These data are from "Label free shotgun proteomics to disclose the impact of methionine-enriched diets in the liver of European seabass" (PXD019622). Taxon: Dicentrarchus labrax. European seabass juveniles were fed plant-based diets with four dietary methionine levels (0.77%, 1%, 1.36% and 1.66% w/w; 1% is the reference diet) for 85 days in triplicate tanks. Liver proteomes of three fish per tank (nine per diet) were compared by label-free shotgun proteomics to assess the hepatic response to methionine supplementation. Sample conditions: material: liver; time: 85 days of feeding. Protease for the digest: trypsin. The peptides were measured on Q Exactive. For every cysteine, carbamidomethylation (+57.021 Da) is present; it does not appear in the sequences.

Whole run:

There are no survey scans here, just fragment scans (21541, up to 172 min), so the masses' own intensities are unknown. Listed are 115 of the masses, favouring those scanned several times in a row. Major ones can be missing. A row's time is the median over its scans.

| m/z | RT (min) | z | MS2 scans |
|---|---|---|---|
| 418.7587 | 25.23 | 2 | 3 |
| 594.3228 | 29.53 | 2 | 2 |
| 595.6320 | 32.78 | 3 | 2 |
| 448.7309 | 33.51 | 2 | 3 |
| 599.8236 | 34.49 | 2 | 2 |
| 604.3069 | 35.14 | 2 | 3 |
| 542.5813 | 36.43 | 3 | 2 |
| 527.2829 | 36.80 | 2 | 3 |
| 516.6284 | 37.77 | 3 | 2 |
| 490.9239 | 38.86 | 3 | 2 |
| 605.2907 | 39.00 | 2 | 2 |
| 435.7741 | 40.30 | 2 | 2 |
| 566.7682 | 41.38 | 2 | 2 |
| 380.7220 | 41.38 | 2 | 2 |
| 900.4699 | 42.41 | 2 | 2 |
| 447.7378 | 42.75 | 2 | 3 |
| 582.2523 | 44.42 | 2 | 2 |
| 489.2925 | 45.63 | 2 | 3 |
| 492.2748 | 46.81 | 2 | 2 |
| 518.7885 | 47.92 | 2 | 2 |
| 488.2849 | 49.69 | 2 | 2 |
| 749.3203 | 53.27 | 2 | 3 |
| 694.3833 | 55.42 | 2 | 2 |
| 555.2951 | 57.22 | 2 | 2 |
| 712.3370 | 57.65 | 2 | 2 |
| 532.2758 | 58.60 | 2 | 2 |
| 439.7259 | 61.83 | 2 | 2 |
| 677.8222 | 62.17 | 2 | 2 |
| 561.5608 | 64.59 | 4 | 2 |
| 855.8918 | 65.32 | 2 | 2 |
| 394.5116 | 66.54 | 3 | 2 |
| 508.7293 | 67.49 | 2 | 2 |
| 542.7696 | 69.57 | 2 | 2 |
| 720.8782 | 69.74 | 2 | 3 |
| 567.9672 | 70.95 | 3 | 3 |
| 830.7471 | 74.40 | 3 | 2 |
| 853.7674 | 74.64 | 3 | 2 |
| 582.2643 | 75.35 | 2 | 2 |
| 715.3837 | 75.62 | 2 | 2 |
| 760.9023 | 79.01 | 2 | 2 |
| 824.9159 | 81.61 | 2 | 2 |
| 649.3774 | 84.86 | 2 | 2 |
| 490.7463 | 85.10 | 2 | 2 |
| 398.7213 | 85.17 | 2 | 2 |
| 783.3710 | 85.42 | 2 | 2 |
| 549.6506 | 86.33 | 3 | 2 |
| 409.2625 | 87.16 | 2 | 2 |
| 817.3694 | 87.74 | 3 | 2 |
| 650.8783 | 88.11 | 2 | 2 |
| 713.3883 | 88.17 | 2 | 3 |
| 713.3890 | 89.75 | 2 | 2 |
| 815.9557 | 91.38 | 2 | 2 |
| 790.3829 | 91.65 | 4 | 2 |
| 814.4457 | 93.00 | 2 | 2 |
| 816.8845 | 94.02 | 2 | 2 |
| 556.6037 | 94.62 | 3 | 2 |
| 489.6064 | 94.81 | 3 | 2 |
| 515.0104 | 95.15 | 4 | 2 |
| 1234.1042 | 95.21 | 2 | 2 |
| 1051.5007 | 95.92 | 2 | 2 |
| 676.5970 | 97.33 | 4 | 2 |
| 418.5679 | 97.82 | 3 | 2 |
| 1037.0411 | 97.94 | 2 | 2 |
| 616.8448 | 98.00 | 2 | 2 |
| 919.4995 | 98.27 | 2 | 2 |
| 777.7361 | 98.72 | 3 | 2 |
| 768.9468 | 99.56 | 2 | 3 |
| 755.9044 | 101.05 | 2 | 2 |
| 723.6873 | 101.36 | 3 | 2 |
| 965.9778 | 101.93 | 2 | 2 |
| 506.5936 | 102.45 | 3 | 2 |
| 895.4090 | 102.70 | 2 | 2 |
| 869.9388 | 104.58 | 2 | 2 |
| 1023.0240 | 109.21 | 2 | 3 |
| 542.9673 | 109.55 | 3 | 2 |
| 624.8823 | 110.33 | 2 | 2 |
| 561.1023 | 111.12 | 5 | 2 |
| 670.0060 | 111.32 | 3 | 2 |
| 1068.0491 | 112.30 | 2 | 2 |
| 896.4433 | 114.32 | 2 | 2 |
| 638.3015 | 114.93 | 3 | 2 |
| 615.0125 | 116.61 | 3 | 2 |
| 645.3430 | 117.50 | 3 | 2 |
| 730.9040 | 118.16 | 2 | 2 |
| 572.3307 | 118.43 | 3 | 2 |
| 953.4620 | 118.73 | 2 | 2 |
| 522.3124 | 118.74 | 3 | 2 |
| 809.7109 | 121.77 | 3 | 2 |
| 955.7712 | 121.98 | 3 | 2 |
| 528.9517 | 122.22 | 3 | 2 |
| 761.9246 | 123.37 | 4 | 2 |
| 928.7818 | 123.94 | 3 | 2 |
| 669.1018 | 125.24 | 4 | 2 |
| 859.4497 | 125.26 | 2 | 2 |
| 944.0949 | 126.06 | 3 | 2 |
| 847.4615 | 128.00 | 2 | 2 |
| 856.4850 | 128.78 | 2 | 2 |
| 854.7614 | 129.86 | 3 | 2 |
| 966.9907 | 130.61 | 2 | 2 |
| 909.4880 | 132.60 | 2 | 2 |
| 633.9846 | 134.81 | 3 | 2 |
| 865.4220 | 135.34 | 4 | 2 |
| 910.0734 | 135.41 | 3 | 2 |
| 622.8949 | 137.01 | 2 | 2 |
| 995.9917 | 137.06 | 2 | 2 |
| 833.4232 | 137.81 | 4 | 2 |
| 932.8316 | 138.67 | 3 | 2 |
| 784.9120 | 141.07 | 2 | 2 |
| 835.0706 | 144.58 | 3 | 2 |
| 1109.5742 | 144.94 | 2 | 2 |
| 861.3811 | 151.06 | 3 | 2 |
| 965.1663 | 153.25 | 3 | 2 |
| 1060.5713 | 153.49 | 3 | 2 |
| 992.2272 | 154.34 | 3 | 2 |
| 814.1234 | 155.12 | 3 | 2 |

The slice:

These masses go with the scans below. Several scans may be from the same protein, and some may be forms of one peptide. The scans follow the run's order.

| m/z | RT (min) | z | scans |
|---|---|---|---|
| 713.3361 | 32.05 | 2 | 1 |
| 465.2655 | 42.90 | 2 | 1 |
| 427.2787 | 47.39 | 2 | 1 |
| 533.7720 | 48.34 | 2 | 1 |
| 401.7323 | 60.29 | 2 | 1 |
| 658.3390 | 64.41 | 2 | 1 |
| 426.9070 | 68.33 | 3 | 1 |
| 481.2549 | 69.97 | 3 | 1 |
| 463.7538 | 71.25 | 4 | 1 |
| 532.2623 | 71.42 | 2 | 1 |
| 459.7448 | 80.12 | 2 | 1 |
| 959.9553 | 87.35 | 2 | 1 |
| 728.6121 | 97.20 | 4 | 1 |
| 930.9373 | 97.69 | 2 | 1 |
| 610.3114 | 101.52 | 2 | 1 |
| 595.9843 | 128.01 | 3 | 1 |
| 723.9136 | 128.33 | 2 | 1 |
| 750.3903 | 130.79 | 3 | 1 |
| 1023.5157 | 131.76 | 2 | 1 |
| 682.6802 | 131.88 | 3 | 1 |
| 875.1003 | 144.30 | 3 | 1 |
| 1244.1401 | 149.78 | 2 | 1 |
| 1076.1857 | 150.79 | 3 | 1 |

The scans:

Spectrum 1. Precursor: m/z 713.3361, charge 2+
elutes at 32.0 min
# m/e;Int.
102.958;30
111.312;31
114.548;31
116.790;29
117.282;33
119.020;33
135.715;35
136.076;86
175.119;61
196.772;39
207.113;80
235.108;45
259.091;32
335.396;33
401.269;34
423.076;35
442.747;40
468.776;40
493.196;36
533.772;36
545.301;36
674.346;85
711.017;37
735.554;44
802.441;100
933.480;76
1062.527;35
Ions assigned: y1 +R = 175.119, y4 +IQE = 545.301, y5 +E = 674.346, y6 +K = 802.441, y7 +M = 933.480, y8 +E = 1062.527, b2 +YA = 235.108, b4 +EE = 493.196, a2 = 207.113, internal EE = 259.091, immonium Y = 136.076
Shortlist:
  YAEEMKEIQER 0.99

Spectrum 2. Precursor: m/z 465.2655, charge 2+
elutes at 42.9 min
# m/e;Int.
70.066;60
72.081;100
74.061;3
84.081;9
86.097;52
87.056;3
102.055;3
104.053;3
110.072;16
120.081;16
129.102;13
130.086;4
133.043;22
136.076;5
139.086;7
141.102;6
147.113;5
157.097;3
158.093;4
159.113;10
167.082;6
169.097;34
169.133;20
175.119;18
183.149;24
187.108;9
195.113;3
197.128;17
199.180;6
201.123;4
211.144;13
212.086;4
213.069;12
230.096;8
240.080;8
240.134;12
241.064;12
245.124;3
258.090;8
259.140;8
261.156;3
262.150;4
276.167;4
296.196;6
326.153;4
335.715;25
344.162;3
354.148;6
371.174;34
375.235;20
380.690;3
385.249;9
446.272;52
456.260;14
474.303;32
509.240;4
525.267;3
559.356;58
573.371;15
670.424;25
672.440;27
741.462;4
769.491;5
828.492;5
Ions assigned: y1 +R = 175.119, y2 +T = 276.167, y3 +V = 375.235, y4 +A = 446.272, y5 +I = 559.356, y6 +I = 672.440, y7 +P = 769.491, y7^2+ = 385.249, b2 +CP = 258.090, b3 +I = 371.174, y1-NH3 = 158.093, y2-NH3 = 259.140, b2-H2O = 240.080, a1 = 133.043, a2 = 230.096, precursor-H2O^2+ = 456.260, internal PI-CO = 183.149, internal VT = 201.123, internal PI = 211.144, immonium P = 70.066, immonium V = 72.081, immonium T = 74.061, immonium L/I = 86.097
Shortlist:
  CPIIAVTR 0.99
Apparently also in the isolation window: VSAPVVISR, charge 2, m/z 464.28; its peaks: b2 = 187.108, y2 = 262.150, y4 = 474.303, y5 = 573.371, y6 = 670.424, y7 = 741.462, y8 = 828.492

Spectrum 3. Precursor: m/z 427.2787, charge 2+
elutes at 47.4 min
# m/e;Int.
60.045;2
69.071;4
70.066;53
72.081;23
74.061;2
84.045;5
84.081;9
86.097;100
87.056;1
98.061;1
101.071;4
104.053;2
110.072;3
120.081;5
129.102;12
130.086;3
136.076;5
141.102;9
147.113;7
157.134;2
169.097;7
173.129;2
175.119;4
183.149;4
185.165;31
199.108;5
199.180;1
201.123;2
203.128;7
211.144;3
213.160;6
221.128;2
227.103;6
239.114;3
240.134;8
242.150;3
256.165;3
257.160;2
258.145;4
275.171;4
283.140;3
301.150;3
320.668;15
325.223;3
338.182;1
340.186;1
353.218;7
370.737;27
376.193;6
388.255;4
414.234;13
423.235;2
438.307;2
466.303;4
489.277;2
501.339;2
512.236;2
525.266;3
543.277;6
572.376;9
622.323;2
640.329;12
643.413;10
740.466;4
Ions assigned: y1 +K = 147.113, y2 +Q = 275.171, y3 +L = 388.255, y4 +L = 501.339, y5 +A = 572.376, y6 +A = 643.413, y7 +P = 740.466, y7^2+ = 370.737, b2 +IP = 211.144, b4 +AA = 353.218, b5 +L = 466.303, y1-H2O = 129.102, y1-NH3 = 130.086, y2-H2O = 257.160, y2-NH3 = 258.145, a2 = 183.149, a4 = 325.223, a5 = 438.307, internal PA-CO = 141.102, internal PA = 169.097, internal PAA = 240.134, internal LQ = 242.150, internal AAL = 256.165, immonium P = 70.066, immonium Q-NH3 = 84.045, immonium K-NH3 = 84.081, immonium L/I = 86.097, immonium Q = 101.071
Shortlist:
  IPAALLQK 0.85
  LPAALLQK 0.10

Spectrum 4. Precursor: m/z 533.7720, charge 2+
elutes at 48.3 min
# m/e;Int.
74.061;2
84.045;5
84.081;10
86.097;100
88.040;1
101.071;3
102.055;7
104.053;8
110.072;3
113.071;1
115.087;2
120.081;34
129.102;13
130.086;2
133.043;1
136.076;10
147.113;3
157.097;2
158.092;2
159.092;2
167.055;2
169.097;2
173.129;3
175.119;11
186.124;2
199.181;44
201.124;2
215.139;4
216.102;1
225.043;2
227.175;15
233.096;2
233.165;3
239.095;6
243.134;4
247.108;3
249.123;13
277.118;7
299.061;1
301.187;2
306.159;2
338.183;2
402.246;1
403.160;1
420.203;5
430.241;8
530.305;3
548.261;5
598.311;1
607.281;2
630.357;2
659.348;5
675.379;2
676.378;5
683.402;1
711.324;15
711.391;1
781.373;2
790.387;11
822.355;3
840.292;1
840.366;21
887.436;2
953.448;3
Ions assigned: y1 +R = 175.119, y2 +M = 306.159, y3 +N = 420.203, y4 +Q = 548.261, y5 +Y = 711.324, y6 +E = 840.366, y7 +L = 953.448, b2 +LL = 227.175, y1-NH3 = 158.092, y6-H2O = 822.355, a2 = 199.181, internal LE-CO = 215.139, internal LE = 243.134, immonium E-H2O = 84.045, immonium L/I = 86.097, immonium Q = 101.071, immonium E = 102.055, immonium M = 104.053, immonium Y = 136.076
Shortlist:
  LLEYQNMR 0.99

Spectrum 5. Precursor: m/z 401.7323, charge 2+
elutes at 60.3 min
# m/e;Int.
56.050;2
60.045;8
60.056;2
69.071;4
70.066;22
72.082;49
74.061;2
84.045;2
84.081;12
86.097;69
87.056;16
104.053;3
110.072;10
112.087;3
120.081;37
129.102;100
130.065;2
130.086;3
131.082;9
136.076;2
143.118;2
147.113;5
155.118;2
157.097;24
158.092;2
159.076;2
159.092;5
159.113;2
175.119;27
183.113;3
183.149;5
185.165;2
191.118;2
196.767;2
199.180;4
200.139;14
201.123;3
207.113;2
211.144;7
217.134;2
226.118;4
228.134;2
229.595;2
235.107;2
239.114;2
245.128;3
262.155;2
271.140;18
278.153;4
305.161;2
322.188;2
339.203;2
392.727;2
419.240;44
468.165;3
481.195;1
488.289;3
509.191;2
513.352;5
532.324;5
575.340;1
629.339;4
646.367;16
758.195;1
Ions assigned: y1 +R = 175.119, y2 +F = 322.188, y3 +P = 419.240, y4 +I = 532.324, y5 +N = 646.367, b2 +GV = 157.097, b3 +N = 271.140, y1-NH3 = 158.092, y2-NH3 = 305.161, y5-NH3 = 629.339, a2 = 129.102, precursor-H2O^2+ = 392.727, internal IP-CO = 183.149, internal NI-CO = 200.139, internal IP = 211.144, internal PF-CO = 217.134, internal NI = 228.134, internal PF = 245.128, immonium P = 70.066, immonium V = 72.082, immonium L/I = 86.097, immonium N = 87.056, immonium R-NH3 = 112.087, immonium F = 120.081
Shortlist:
  GVNIPFR 0.99

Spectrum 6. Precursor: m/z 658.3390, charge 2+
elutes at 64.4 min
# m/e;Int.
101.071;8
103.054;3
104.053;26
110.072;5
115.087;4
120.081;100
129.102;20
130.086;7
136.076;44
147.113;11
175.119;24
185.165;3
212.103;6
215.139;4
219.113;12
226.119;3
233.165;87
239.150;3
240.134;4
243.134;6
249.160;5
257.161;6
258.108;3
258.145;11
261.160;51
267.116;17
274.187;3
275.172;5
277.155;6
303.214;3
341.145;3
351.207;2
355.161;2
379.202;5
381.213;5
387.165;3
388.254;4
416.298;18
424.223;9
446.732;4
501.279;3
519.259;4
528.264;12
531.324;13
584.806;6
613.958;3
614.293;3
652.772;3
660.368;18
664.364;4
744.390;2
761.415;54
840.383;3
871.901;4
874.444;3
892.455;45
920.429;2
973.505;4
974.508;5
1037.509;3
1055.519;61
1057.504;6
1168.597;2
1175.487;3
Ions assigned: y1 +R = 175.119, y2 +K = 303.214, y3 +L = 416.298, y4 +D = 531.324, y5 +E = 660.368, y6 +T = 761.415, y6^2+ = 381.213, y7 +M = 892.455, y7^2+ = 446.732, y8 +Y = 1055.519, y8^2+ = 528.264, y9 +L = 1168.597, y9^2+ = 584.806, b2 +FL = 261.160, b3 +Y = 424.223, y6-NH3 = 744.390, y7-H2O = 874.444, y8-H2O = 1037.509, y8-H2O^2+ = 519.259, a2 = 233.165, internal LY-CO = 249.160, internal LY = 277.155, immonium M = 104.053, immonium F = 120.081, immonium Y = 136.076
Shortlist:
  FLYMTEDLKR 0.99

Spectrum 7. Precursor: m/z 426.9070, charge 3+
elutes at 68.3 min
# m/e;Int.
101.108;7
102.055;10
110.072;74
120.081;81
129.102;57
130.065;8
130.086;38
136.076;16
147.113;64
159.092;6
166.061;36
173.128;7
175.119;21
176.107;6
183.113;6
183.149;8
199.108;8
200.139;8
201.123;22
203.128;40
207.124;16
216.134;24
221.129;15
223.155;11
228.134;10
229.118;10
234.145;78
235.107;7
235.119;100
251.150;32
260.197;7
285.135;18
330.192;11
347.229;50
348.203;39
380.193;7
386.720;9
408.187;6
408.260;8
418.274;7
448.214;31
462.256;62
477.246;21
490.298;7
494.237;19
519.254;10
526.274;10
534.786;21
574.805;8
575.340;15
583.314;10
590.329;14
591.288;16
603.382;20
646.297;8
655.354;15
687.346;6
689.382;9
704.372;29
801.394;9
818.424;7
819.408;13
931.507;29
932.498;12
Ions assigned: y1 +K = 147.113, y2 +S = 234.145, y3 +L = 347.229, y4 +D = 462.256, y5 +L = 575.340, y6 +N = 689.382, y7 +E = 818.424, y8 +L = 931.507, y9^2+ +H = 534.786, y10^2+ +P = 583.314, b3 +LPH = 348.203, b5 +LE = 590.329, b6 +N = 704.372, y1-H2O = 129.102, y1-NH3 = 130.086, y2-H2O = 216.134, y7-NH3 = 801.394, y9-NH3^2+ = 526.274, y10-NH3^2+ = 574.805, b3-H2O = 330.192, b6-NH3 = 687.346, a2 = 183.149, internal LS-CO = 173.128, internal LS-H2O = 183.113, internal NL-CO = 200.139, internal LS = 201.123, internal PH-CO = 207.124, internal HL-CO = 223.155, internal NL = 228.134, internal LD = 229.118, internal PH = 235.119, internal HL = 251.150, internal HLE = 380.193, internal PHLE = 477.246, internal HLEN = 494.237, internal PHLEN = 591.288, immonium K = 101.108, immonium E = 102.055, immonium H = 110.072
Shortlist:
  LPHLENLDLSK 0.99

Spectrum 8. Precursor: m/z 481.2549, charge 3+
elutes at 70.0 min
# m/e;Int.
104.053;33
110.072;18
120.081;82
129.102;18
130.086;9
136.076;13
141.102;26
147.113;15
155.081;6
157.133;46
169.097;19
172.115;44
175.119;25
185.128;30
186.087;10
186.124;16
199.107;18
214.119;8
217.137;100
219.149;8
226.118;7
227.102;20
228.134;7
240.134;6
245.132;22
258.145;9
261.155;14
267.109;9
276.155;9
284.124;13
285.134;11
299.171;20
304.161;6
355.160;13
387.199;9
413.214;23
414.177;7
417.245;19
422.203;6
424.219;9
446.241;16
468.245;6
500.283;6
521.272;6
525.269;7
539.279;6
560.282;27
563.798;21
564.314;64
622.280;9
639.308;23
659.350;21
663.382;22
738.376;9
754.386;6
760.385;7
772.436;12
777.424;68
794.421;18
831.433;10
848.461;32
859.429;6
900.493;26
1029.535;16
Ions assigned: y1 +K = 147.113, y2 +E = 276.155, y4 +FH = 560.282, y5 +V = 659.350, y6 +L = 772.436, y8 +GA = 900.493, y10^2+ +PE = 563.798, b2 +MI = 245.132, b10 = 1029.535, y1-H2O = 129.102, y1-NH3 = 130.086, y2-H2O = 258.145, a2 = 217.137, internal PEG = 284.124, internal APEG = 355.160, internal FHE = 414.177, internal PEGAL = 468.245, immonium M = 104.053, immonium H = 110.072, immonium F = 120.081
Shortlist:
  MIAPEGALVFHEK 0.99

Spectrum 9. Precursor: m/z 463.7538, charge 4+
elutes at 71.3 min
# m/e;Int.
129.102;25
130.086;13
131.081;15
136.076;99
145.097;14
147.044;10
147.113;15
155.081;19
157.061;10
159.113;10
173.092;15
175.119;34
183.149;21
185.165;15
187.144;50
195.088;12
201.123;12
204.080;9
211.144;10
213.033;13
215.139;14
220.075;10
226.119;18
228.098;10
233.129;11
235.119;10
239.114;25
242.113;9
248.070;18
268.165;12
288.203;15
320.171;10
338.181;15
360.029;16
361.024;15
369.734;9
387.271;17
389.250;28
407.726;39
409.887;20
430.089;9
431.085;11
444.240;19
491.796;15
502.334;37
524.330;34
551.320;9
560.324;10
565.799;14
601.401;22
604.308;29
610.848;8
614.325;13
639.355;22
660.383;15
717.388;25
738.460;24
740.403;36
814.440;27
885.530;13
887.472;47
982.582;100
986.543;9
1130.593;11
Ions assigned: y1 +R = 175.119, y2 +L = 288.203, y3 +T = 389.250, y4 +I = 502.334, y5 +V = 601.401, y6 +H = 738.460, y6^2+ = 369.734, y7 +F = 885.530, y8 +P = 982.582, y8^2+ = 491.796, y9^2+ +H = 560.324, y10^2+ +T = 610.848, y11^2+ +V = 660.383, b2 +SC = 248.070, y9-H2O^2+ = 551.320, a2 = 220.075, internal VTH-H2O = 320.171, internal VTH = 338.181
Shortlist:
  SCATIVTHPFHVITLR 0.99
Apparently also in the isolation window: YPGSVFTDHVLR, charge 3, m/z 464.24; its peaks: y3 = 387.271, y4 = 524.330, y5 = 639.355, y6 = 740.403, y7 = 887.472, y8 = 986.543, y10 = 1130.593

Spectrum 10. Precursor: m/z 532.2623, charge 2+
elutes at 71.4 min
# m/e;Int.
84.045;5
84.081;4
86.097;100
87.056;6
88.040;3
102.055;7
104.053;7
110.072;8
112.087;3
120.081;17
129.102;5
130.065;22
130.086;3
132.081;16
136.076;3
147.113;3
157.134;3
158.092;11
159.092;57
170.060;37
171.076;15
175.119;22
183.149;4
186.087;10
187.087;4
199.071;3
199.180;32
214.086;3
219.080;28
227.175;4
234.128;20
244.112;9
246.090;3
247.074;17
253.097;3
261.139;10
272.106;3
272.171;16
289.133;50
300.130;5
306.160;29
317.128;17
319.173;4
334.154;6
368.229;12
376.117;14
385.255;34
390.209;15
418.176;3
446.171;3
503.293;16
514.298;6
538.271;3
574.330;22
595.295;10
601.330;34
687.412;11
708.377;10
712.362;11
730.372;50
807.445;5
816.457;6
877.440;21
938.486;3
Ions assigned: y1 +R = 175.119, y3 +PL = 385.255, y4 +E = 514.298, y5 +S = 601.330, y6 +E = 730.372, y7 +F = 877.440, b2 +WF = 334.154, y1-NH3 = 158.092, y3-NH3 = 368.229, y6-H2O = 712.362, a2 = 306.160, immonium E-H2O = 84.045, immonium L/I = 86.097, immonium E = 102.055, immonium R-NH3 = 112.087, immonium F = 120.081, immonium W = 159.092
Shortlist:
  WFESEPLR 0.99
Apparently also in the isolation window: LINANMMVLGHEPR, charge 3, m/z 532.28; its peaks: b2 = 227.175, y2 = 272.171, y4 = 538.271, y5 = 595.295, y6 = 708.377, y7 = 807.445, y8 = 938.486

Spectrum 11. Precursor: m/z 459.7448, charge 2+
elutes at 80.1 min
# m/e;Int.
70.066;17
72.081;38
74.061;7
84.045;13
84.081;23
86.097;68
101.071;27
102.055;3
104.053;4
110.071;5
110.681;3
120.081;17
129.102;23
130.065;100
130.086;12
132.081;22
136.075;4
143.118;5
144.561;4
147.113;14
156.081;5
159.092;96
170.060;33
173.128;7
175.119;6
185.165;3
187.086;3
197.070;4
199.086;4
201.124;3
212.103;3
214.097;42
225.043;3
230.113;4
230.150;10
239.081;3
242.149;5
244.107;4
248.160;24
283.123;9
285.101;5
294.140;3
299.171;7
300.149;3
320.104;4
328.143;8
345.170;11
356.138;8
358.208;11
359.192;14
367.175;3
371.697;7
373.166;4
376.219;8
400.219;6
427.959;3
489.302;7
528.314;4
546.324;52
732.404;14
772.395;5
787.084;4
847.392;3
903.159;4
Ions assigned: y1 +K = 147.113, y2 +T = 248.160, y3 +Q = 376.219, y4 +L = 489.302, y5 +G = 546.324, y6 +W = 732.404, b2 +WW = 373.166, y1-H2O = 129.102, y1-NH3 = 130.086, y2-H2O = 230.150, y3-H2O = 358.208, y3-NH3 = 359.192, y5-H2O = 528.314, a2 = 345.170, internal GLQ = 299.171, internal GLQT = 400.219, immonium T = 74.061, immonium Q-NH3 = 84.045, immonium K-NH3 = 84.081, immonium L/I = 86.097, immonium Q = 101.071, immonium W = 159.092
Shortlist:
  WWGLQTK 0.99

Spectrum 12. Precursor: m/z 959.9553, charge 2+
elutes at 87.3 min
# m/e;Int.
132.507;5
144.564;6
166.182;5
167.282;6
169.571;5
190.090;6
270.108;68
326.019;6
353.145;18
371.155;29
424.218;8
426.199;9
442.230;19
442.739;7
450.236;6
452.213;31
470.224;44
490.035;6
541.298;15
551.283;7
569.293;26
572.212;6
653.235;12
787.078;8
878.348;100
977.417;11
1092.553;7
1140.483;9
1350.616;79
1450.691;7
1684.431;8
Ions assigned: y5 = 653.235, y7 +PQ = 878.348, y8 +V = 977.417, y9 +Y = 1140.483, y11 +PL = 1350.616, b3 +PGD = 270.108, b4 +T = 371.155, b5 +V = 470.224, b6 +V = 569.293, b4-H2O = 353.145, b5-H2O = 452.213, b6-H2O = 551.283, a5 = 442.230, a6 = 541.298, internal PQCGE = 572.212
Shortlist:
  PGDTVVPLYVPQCGECK 0.99

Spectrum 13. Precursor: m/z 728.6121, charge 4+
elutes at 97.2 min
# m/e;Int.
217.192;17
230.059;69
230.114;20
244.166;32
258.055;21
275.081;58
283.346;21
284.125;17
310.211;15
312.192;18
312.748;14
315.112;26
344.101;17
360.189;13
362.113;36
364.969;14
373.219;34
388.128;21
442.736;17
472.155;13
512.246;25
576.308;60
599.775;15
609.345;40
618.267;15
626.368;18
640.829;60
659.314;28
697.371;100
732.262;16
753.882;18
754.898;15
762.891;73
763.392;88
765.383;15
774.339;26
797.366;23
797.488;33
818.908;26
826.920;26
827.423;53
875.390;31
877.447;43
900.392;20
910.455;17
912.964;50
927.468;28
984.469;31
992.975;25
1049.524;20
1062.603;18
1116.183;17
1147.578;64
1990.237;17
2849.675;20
Ions assigned: y3 +PTR = 373.219, y5 +PR = 626.368, y10^2+ = 576.308, y11^2+ +E = 640.829, y12^2+ +L = 697.371, y13^2+ +M = 762.891, y14^2+ +Q = 826.920, y15^2+ +T = 877.447, y16^2+ +A = 912.964, y17^2+ +C = 992.975, y18^2+ +I = 1049.524, y20^2+ +PV = 1147.578, y20^3+ = 765.383, b2 +CN = 275.081, b3 +S = 362.113, b6 +AGK = 618.267, b9 +PVI = 927.468, y5-NH3 = 609.345, y13-H2O^2+ = 753.882, y17-NH3^2+ = 984.469, b2-NH3 = 258.055, b3-H2O = 344.101, b5-H2O = 472.155, b8-NH3 = 797.366, b9-NH3 = 910.455, internal TQ = 230.114, internal PVI = 310.211, y13^2+ iso1 = 763.392
Shortlist:
  CNSAGKPVICATQMLESMVAHPRPTR 0.99

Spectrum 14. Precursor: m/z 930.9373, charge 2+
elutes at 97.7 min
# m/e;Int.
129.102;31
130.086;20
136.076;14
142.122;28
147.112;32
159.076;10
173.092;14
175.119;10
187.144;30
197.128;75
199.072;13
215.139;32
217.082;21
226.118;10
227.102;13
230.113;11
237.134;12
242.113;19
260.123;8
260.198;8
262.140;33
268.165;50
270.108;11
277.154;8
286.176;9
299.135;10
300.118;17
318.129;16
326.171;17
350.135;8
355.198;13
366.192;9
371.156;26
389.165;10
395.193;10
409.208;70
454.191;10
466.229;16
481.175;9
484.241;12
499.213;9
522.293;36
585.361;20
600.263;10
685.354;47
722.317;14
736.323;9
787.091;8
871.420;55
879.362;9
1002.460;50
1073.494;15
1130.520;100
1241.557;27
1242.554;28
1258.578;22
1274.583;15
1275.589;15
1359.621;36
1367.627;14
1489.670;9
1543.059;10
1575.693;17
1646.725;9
Ions assigned: y1 +K = 147.112, y2 +D = 262.140, y3 +F = 409.208, y4 +L = 522.293, y5 +Y = 685.354, y7 +GE = 871.420, y8 +M = 1002.460, y9 +A = 1073.494, y10 +G = 1130.520, y11 +Q = 1258.578, y12 +T = 1359.621, y14 +SE = 1575.693, y15 +A = 1646.725, b2 +IT = 215.139, b3 +A = 286.176, y1-H2O = 129.102, y1-NH3 = 130.086, y11-NH3 = 1241.557, y13-NH3^2+ = 736.323, b2-H2O = 197.128, b3-H2O = 268.165, b4-H2O = 355.198, b5-H2O = 484.241, a2 = 187.144, internal AS = 159.076, internal TA = 173.092, internal SE-H2O = 199.072, internal SE = 217.082, internal TQ = 230.113, internal TAS-H2O = 242.113, internal TAS = 260.123, internal YL = 277.154, internal SET-H2O = 300.118, internal SET = 318.129, internal GEY = 350.135, internal TASE = 389.165, internal MGEY = 481.175, immonium Y = 136.076, y11-NH3 iso1 = 1242.554
Shortlist:
  ITASETQGAMGEYLFDK 0.99

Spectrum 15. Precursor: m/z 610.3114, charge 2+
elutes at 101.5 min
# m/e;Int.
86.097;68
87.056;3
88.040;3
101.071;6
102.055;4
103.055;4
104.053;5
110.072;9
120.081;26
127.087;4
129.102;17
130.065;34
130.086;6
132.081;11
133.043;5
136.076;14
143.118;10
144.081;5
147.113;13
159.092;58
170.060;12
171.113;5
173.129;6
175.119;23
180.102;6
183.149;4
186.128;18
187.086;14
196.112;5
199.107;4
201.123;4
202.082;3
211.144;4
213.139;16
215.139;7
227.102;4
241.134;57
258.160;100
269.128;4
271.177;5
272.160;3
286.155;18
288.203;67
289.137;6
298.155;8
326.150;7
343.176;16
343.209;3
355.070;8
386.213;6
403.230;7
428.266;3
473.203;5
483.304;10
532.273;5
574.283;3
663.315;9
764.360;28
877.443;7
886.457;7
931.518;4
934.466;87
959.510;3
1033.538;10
Ions assigned: y1 +R = 175.119, y2 +I = 288.203, y3 +D = 403.230, y4 +E = 532.273, y5 +M = 663.315, y6 +T = 764.360, y7 +L = 877.443, y8 +G = 934.466, y9 +V = 1033.538, b2 +WV = 286.155, b3 +G = 343.176, y2-NH3 = 271.177, a2 = 258.160, internal GL-CO = 143.118, internal GL = 171.113, internal LT = 215.139, internal GLT = 272.160, immonium L/I = 86.097, immonium D = 88.040, immonium E = 102.055, immonium M = 104.053, immonium W = 159.092
Shortlist:
  WVGLTMEDIR 0.99

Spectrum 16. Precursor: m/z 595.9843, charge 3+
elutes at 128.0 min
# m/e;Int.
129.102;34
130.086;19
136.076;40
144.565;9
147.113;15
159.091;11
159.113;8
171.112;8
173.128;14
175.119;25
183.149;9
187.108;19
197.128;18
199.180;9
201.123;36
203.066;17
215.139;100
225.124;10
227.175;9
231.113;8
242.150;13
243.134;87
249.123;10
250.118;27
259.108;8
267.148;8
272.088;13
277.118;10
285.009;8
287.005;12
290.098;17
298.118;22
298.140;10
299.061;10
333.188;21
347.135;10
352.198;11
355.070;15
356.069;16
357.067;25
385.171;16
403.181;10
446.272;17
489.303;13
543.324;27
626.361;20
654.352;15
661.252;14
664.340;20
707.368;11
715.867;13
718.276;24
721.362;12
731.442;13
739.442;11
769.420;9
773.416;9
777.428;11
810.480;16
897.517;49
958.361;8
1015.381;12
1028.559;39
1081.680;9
Ions assigned: y1 +K = 147.113, y4 +TLQ = 489.303, y5 +H = 626.361, y6 +L = 739.442, y7 +A = 810.480, y8 +S = 897.517, y9 +M = 1028.559, y13^2+ = 715.867, b2 +LE = 243.134, y1-H2O = 129.102, y1-NH3 = 130.086, b2-H2O = 225.124, a2 = 215.139, internal SDS-H2O = 272.088, internal SDS = 290.098, internal LHT = 352.198, internal LSDS = 403.181
Shortlist:
  LELSDSLMSALHTLQK 0.99

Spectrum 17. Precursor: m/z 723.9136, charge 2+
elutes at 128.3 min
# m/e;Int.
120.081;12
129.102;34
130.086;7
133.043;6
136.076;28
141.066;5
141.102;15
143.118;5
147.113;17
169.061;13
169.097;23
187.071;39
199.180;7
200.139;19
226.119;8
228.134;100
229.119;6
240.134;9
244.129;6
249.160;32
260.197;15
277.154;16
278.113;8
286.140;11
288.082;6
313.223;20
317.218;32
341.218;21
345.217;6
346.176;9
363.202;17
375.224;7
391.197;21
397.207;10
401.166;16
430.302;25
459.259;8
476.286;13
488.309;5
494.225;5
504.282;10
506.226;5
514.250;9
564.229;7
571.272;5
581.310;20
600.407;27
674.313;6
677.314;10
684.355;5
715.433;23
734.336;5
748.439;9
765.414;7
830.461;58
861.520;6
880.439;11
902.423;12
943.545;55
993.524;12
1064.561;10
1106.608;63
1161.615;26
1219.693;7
Ions assigned: y1 +K = 147.113, y2 +L = 260.197, y3 +G = 317.218, y4 +I = 430.302, y6 +GL = 600.407, y7 +D = 715.433, y8 +D = 830.461, y9 +I = 943.545, y10 +Y = 1106.608, y11 +I = 1219.693, b3 +GGI = 228.134, b4 +I = 341.218, b5 +Y = 504.282, y1-H2O = 129.102, y1-NH3 = 130.086, a3 = 200.139, a4 = 313.223, a5 = 476.286, internal ID = 229.119, internal IY-CO = 249.160, internal IY = 277.154, internal DDG = 288.082, internal IDDG = 401.166, immonium Y = 136.076
Shortlist:
  GGIIYIDDGLIGLK 0.99
Apparently also in the isolation window: EGVPALDNYLDKL, charge 2, m/z 723.88; its peaks: b2 = 187.071, b3 = 286.140, y3 = 375.224, y4 = 488.309, y6 = 765.414, y7 = 880.439, y8 = 993.524, y9 = 1064.561, y10 = 1161.615

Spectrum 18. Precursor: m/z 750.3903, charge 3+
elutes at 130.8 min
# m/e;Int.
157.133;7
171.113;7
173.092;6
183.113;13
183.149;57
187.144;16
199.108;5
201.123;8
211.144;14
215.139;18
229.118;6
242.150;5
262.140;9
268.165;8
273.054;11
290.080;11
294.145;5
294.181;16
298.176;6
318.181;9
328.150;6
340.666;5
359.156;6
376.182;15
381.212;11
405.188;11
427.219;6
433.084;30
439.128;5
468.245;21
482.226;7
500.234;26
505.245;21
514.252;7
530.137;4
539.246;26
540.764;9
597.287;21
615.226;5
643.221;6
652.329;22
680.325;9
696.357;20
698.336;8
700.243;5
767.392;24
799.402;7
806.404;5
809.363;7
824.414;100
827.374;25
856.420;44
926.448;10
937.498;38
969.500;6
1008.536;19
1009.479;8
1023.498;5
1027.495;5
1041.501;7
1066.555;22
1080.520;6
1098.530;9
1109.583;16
Ions assigned: y2 +FK = 294.181, y3 +S = 381.212, y4 +S = 468.245, y5 +E = 597.287, y6 +V = 696.357, y7 +A = 767.392, y8 +G = 824.414, y9 +I = 937.498, y10 +A = 1008.536, y11 +T = 1109.583, b2 +LT = 215.139, b10 = 1041.501, y8-H2O = 806.404, b10-H2O = 1023.498, a2 = 187.144, internal AIG = 242.150, internal PLS = 298.176, internal PTE = 328.150, internal PTEV = 427.219, internal PLSSD = 500.234
Shortlist:
  LTPLSSDPTEVTAIGAVESSFK 0.99

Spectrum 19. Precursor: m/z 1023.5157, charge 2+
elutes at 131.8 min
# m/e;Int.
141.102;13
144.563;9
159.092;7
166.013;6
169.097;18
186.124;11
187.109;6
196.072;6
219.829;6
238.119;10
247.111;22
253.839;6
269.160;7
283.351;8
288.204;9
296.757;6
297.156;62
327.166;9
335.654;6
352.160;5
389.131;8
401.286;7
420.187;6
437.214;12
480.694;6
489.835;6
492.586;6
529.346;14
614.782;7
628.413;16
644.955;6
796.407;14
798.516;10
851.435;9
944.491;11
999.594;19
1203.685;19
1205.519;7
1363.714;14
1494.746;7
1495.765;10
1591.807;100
Ions assigned: y2 +LR = 288.204, y3 +I = 401.286, y4 +Q = 529.346, y5 +V = 628.413, y7 +AV = 798.516, y9 +SN = 999.594, y11 +GF = 1203.685, y12 +C = 1363.714, y13 +M = 1494.746, y14 +P = 1591.807, y14^2+ = 796.407, y17^2+ +PAQ = 944.491, b4 = 327.166, y15-H2O^2+ = 851.435, b3-H2O = 238.119, b5-H2O = 437.214, internal PA-CO = 141.102, internal PA = 169.097, internal PAQ = 297.156, internal PMC = 389.131, internal FSNA = 420.187
Shortlist:
  GTPAQPMCGFSNAVVQILR 0.99

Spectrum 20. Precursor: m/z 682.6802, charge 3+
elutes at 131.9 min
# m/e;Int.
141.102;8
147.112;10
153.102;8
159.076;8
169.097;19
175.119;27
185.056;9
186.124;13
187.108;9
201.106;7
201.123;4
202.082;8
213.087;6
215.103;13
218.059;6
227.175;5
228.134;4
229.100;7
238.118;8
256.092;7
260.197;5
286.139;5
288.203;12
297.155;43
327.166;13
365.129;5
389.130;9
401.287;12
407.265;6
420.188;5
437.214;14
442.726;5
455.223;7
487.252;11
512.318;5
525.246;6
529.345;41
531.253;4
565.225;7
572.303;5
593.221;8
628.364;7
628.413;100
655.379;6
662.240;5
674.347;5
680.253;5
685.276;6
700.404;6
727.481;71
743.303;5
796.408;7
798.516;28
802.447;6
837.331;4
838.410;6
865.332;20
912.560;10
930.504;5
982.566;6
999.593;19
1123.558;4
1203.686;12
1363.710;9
Same neutral mass as scan 19, at another charge and at about the same time. Recurring here: that scan's y3, y4, y5, y7, y9, y11, y12 and y14^2+.
Ions assigned: y1 +R = 175.119, y2 +L = 288.203, y3 +I = 401.287, y4 +Q = 529.345, y5 +V = 628.413, y6 +V = 727.481, y7 +A = 798.516, y8 +N = 912.560, y9 +S = 999.593, y11 +GF = 1203.686, y12 +C = 1363.710, y14^2+ +PM = 796.408, b2 +GT = 159.076, b4 +PA = 327.166, b5 +Q = 455.223, y4-NH3 = 512.318, y9-NH3 = 982.566, b3-H2O = 238.118, b5-H2O = 437.214, a3 = 228.134, internal PA-CO = 141.102, internal PA = 169.097, internal PM-CO = 201.106, internal SN = 202.082, internal CG = 218.059, internal IL = 227.175, internal PM = 229.100, internal PAQ = 297.155, internal CGF = 365.129, internal PMC = 389.130, internal FSNA = 420.188, internal PAQPM = 525.246, internal PMCGF = 593.221, internal PMCGFS = 680.253, internal PAQPMC = 685.276
Shortlist:
  GTPAQPMCGFSNAVVQILR 0.99

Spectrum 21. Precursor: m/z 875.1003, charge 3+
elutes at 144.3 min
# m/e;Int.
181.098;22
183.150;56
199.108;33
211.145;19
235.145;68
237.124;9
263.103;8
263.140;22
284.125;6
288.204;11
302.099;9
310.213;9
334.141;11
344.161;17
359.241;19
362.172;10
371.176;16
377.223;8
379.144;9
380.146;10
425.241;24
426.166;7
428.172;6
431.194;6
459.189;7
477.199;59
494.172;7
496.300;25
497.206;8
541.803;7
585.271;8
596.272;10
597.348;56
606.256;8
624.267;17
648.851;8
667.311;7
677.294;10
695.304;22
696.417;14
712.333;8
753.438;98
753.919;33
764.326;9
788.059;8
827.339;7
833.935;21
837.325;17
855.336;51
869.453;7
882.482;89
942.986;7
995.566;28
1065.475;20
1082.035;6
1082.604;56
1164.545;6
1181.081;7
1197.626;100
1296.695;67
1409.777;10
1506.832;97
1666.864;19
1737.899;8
Ions assigned: y2 +LR = 288.204, y3 +A = 359.241, y4 +H = 496.300, y5 +T = 597.348, y6 +V = 696.417, y7 +G = 753.438, y7^2+ = 377.223, y8 +E = 882.482, y9 +L = 995.566, y10 +S = 1082.604, y10^2+ = 541.803, y11 +D = 1197.626, y12 +V = 1296.695, y12^2+ = 648.851, y13 +I = 1409.777, y14 +P = 1506.832, y14^2+ = 753.919, y15 +C = 1666.864, y15^2+ = 833.935, y16 +A = 1737.899, y16^2+ = 869.453, y17^2+ +F = 942.986, y19^2+ +YD = 1082.035, y21^2+ +PT = 1181.081, b2 +VY = 263.140, a2 = 235.145, internal PT-H2O = 181.098, internal PI-CO = 183.150, internal PT = 199.108, internal PI = 211.145, internal DF = 263.103, internal PIV = 310.213, internal DFA = 334.141, internal YPT-H2O = 344.161, internal YPT = 362.172, internal CPI = 371.176, internal FAC = 379.144, internal TYD = 380.146, internal PIVD = 425.241, internal YDF = 426.166, internal PTYD = 477.199, internal DFAC = 494.172, internal YDFA = 497.206, internal PTYDF = 624.267, internal PTYDFA = 695.304
Shortlist:
  VYPTYDFACPIVDSLEGVTHALR 0.99

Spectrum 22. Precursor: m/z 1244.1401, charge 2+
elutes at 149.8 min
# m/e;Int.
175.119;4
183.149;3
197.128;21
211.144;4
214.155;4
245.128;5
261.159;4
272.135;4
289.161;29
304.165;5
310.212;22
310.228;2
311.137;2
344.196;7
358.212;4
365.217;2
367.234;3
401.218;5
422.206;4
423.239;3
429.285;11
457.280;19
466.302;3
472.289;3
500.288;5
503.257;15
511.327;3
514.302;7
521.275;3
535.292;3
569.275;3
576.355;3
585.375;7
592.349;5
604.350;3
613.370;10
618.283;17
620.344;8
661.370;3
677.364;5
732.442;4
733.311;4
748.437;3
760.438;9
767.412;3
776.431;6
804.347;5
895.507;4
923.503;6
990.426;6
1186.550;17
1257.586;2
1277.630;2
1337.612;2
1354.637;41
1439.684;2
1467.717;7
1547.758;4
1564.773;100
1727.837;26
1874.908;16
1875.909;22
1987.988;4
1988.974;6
Ions assigned: y1 +R = 175.119, y2 +N = 289.161, y4 +VD = 503.257, y5 +D = 618.283, y6 +D = 733.311, y7 +A = 804.347, y8 +W = 990.426, y10 +PV = 1186.550, y11 +A = 1257.586, y12 +P = 1354.637, y13 +L = 1467.717, y14 +P = 1564.773, y15 +Y = 1727.837, y16 +F = 1874.908, y17 +L = 1987.988, b3 +GVF = 304.165, b4 +P = 401.218, b5 +V = 500.288, b6 +L = 613.370, b7 +F = 760.438, b8 +Y = 923.503, y2-NH3 = 272.135, y12-NH3 = 1337.612, y14-NH3 = 1547.758, a5 = 472.289, a6 = 585.375, a7 = 732.442, a8 = 895.507, internal PL-CO = 183.149, internal PV = 197.128, internal PL = 211.144, internal FP = 245.128, internal LF = 261.159, internal PVL = 310.212, internal FY = 311.137, internal VFP = 344.196, internal PAPV = 365.217, internal FPVL = 457.280, internal LFYP = 521.275, internal PVWAD = 569.275, internal PVLFY = 620.344, y16 iso1 = 1875.909
Shortlist:
  GVFPVLFYPLPAPVWADDVDNR 0.99

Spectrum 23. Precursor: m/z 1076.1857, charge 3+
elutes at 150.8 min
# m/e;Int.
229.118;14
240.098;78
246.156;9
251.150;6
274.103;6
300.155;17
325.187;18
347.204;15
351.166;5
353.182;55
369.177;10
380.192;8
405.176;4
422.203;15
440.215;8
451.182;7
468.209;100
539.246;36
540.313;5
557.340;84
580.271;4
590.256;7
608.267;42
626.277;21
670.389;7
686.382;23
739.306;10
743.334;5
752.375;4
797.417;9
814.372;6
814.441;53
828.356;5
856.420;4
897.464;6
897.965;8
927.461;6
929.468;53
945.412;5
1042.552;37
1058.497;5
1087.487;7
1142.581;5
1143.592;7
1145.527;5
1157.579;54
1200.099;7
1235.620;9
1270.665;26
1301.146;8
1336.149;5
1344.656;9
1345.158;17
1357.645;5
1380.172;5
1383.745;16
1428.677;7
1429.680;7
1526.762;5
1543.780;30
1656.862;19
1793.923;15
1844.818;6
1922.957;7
Ions assigned: y2 +AR = 246.156, y3 +T = 347.204, y5 +PI = 557.340, y6 +E = 686.382, y7 +Q = 814.441, y8 +D = 929.468, y9 +I = 1042.552, y10 +D = 1157.579, y11 +L = 1270.665, y12 +L = 1383.745, y13 +C = 1543.780, y14 +L = 1656.862, y15 +H = 1793.923, y15^2+ = 897.464, y16 +E = 1922.957, y19^2+ +TFL = 1142.581, y20^2+ +D = 1200.099, y21^2+ +A = 1235.620, y22^2+ +M = 1301.146, y23^2+ +S = 1344.656, y24^2+ +A = 1380.172, b2 +[-17.0265]-QQ = 240.098, b3 +L = 353.182, b4 +D = 468.209, b5 +A = 539.246, b6 +S = 626.277, b8 +MA = 828.356, y5-NH3 = 540.313, y7-NH3 = 797.417, y13-NH3 = 1526.762, y23-NH3^2+ = 1336.149, y25-H2O^2+ = 1428.677, b4-NH3 = 451.182, b6-H2O = 608.267, b7-H2O = 739.306, a3 = 325.187, a4 = 440.215, internal LD = 229.118, internal HL = 251.150, internal DAS = 274.103, internal LDA = 300.155, internal LEH = 380.192, y15^2+ iso1 = 897.965, y23^2+ iso1 = 1345.158
Shortlist:
  [-17.0265]-QQLDASMADTFLEHLCLLDIDQEPITAR 0.99

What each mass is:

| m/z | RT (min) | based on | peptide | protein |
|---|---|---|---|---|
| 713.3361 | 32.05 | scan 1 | YAEEMKEIQER | purba |
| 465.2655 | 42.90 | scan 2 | CPIIAVTR | pklr |
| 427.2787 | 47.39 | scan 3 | IPAALLQK | LRRCT domain-containing protein (A0A8C4H426) |
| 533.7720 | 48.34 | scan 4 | LLEYQNMR | Ferritin (A0A8P4GIV7) |
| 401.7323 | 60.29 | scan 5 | GVNIPFR | SULT1C1 |
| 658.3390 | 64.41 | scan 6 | FLYMTEDLKR | Glutathione S-transferase kappa (A0A8C4DIA0) |
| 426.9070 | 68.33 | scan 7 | LPHLENLDLSK | LRRCT domain-containing protein (A0A8C4H426) |
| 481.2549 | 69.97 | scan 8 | MIAPEGALVFHEK | pitpnb |
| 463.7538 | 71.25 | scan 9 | SCATIVTHPFHVITLR | mtch2 |
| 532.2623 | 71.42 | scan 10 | WFESEPLR | pyroxd2 |
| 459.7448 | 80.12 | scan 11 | WWGLQTK | pitpnb |
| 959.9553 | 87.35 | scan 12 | PGDTVVPLYVPQCGECK | S-(hydroxymethyl)glutathione dehydrogenase (A0A8C4IBH8) |
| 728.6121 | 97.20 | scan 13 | CNSAGKPVICATQMLESMVAHPRPTR | pklr |
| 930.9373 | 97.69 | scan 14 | ITASETQGAMGEYLFDK | Ferritin (A0A8P4GIV7) |
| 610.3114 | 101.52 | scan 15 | WVGLTMEDIR | pitpnb |
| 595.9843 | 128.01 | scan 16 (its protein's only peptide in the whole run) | LELSDSLMSALHTLQK | kank2 (rests on one peptide) |
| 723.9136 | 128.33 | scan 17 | GGIIYIDDGLIGLK | pklr |
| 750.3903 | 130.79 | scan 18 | LTPLSSDPTEVTAIGAVESSFK | pklr |
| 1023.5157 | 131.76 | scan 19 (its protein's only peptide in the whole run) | GTPAQPMCGFSNAVVQILR | glrx5 (rests on one peptide) |
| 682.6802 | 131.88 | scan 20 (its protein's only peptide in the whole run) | GTPAQPMCGFSNAVVQILR | glrx5 (rests on one peptide) |
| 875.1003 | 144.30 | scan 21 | VYPTYDFACPIVDSLEGVTHALR | eprs1 |
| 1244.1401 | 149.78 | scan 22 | GVFPVLFYPLPAPVWADDVDNR | pklr |
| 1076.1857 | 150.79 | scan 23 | [-17.0265]-QQLDASMADTFLEHLCLLDIDQEPITAR | pklr |

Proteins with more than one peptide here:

- Scans 2, 13, 17, 18, 22 and 23: 6 peptides of Pyruvate kinase (pklr, A0A8C4GJQ6). These scans cover residues 61-88, 216-229, 363-388, 447-468, 494-501 and 514-535 of its 577 residues.
- Scans 3 and 7: 2 peptides of LRRCT domain-containing protein (LOC127367924, A0A8C4H426). These scans cover residues 162-180 of its 332 residues.
- Scans 4 and 14: 2 peptides of Ferritin (zgc:56095, A0A8P4GIV7). These scans cover residues 66-73 and 155-171 of its 174 residues.
- Scans 8, 11 and 15: 3 peptides of Phosphatidylinositol transfer protein beta isoform (pitpnb, A0A8P4G550). These scans cover residues 74-86, 200-206 and 233-242 of its 269 residues.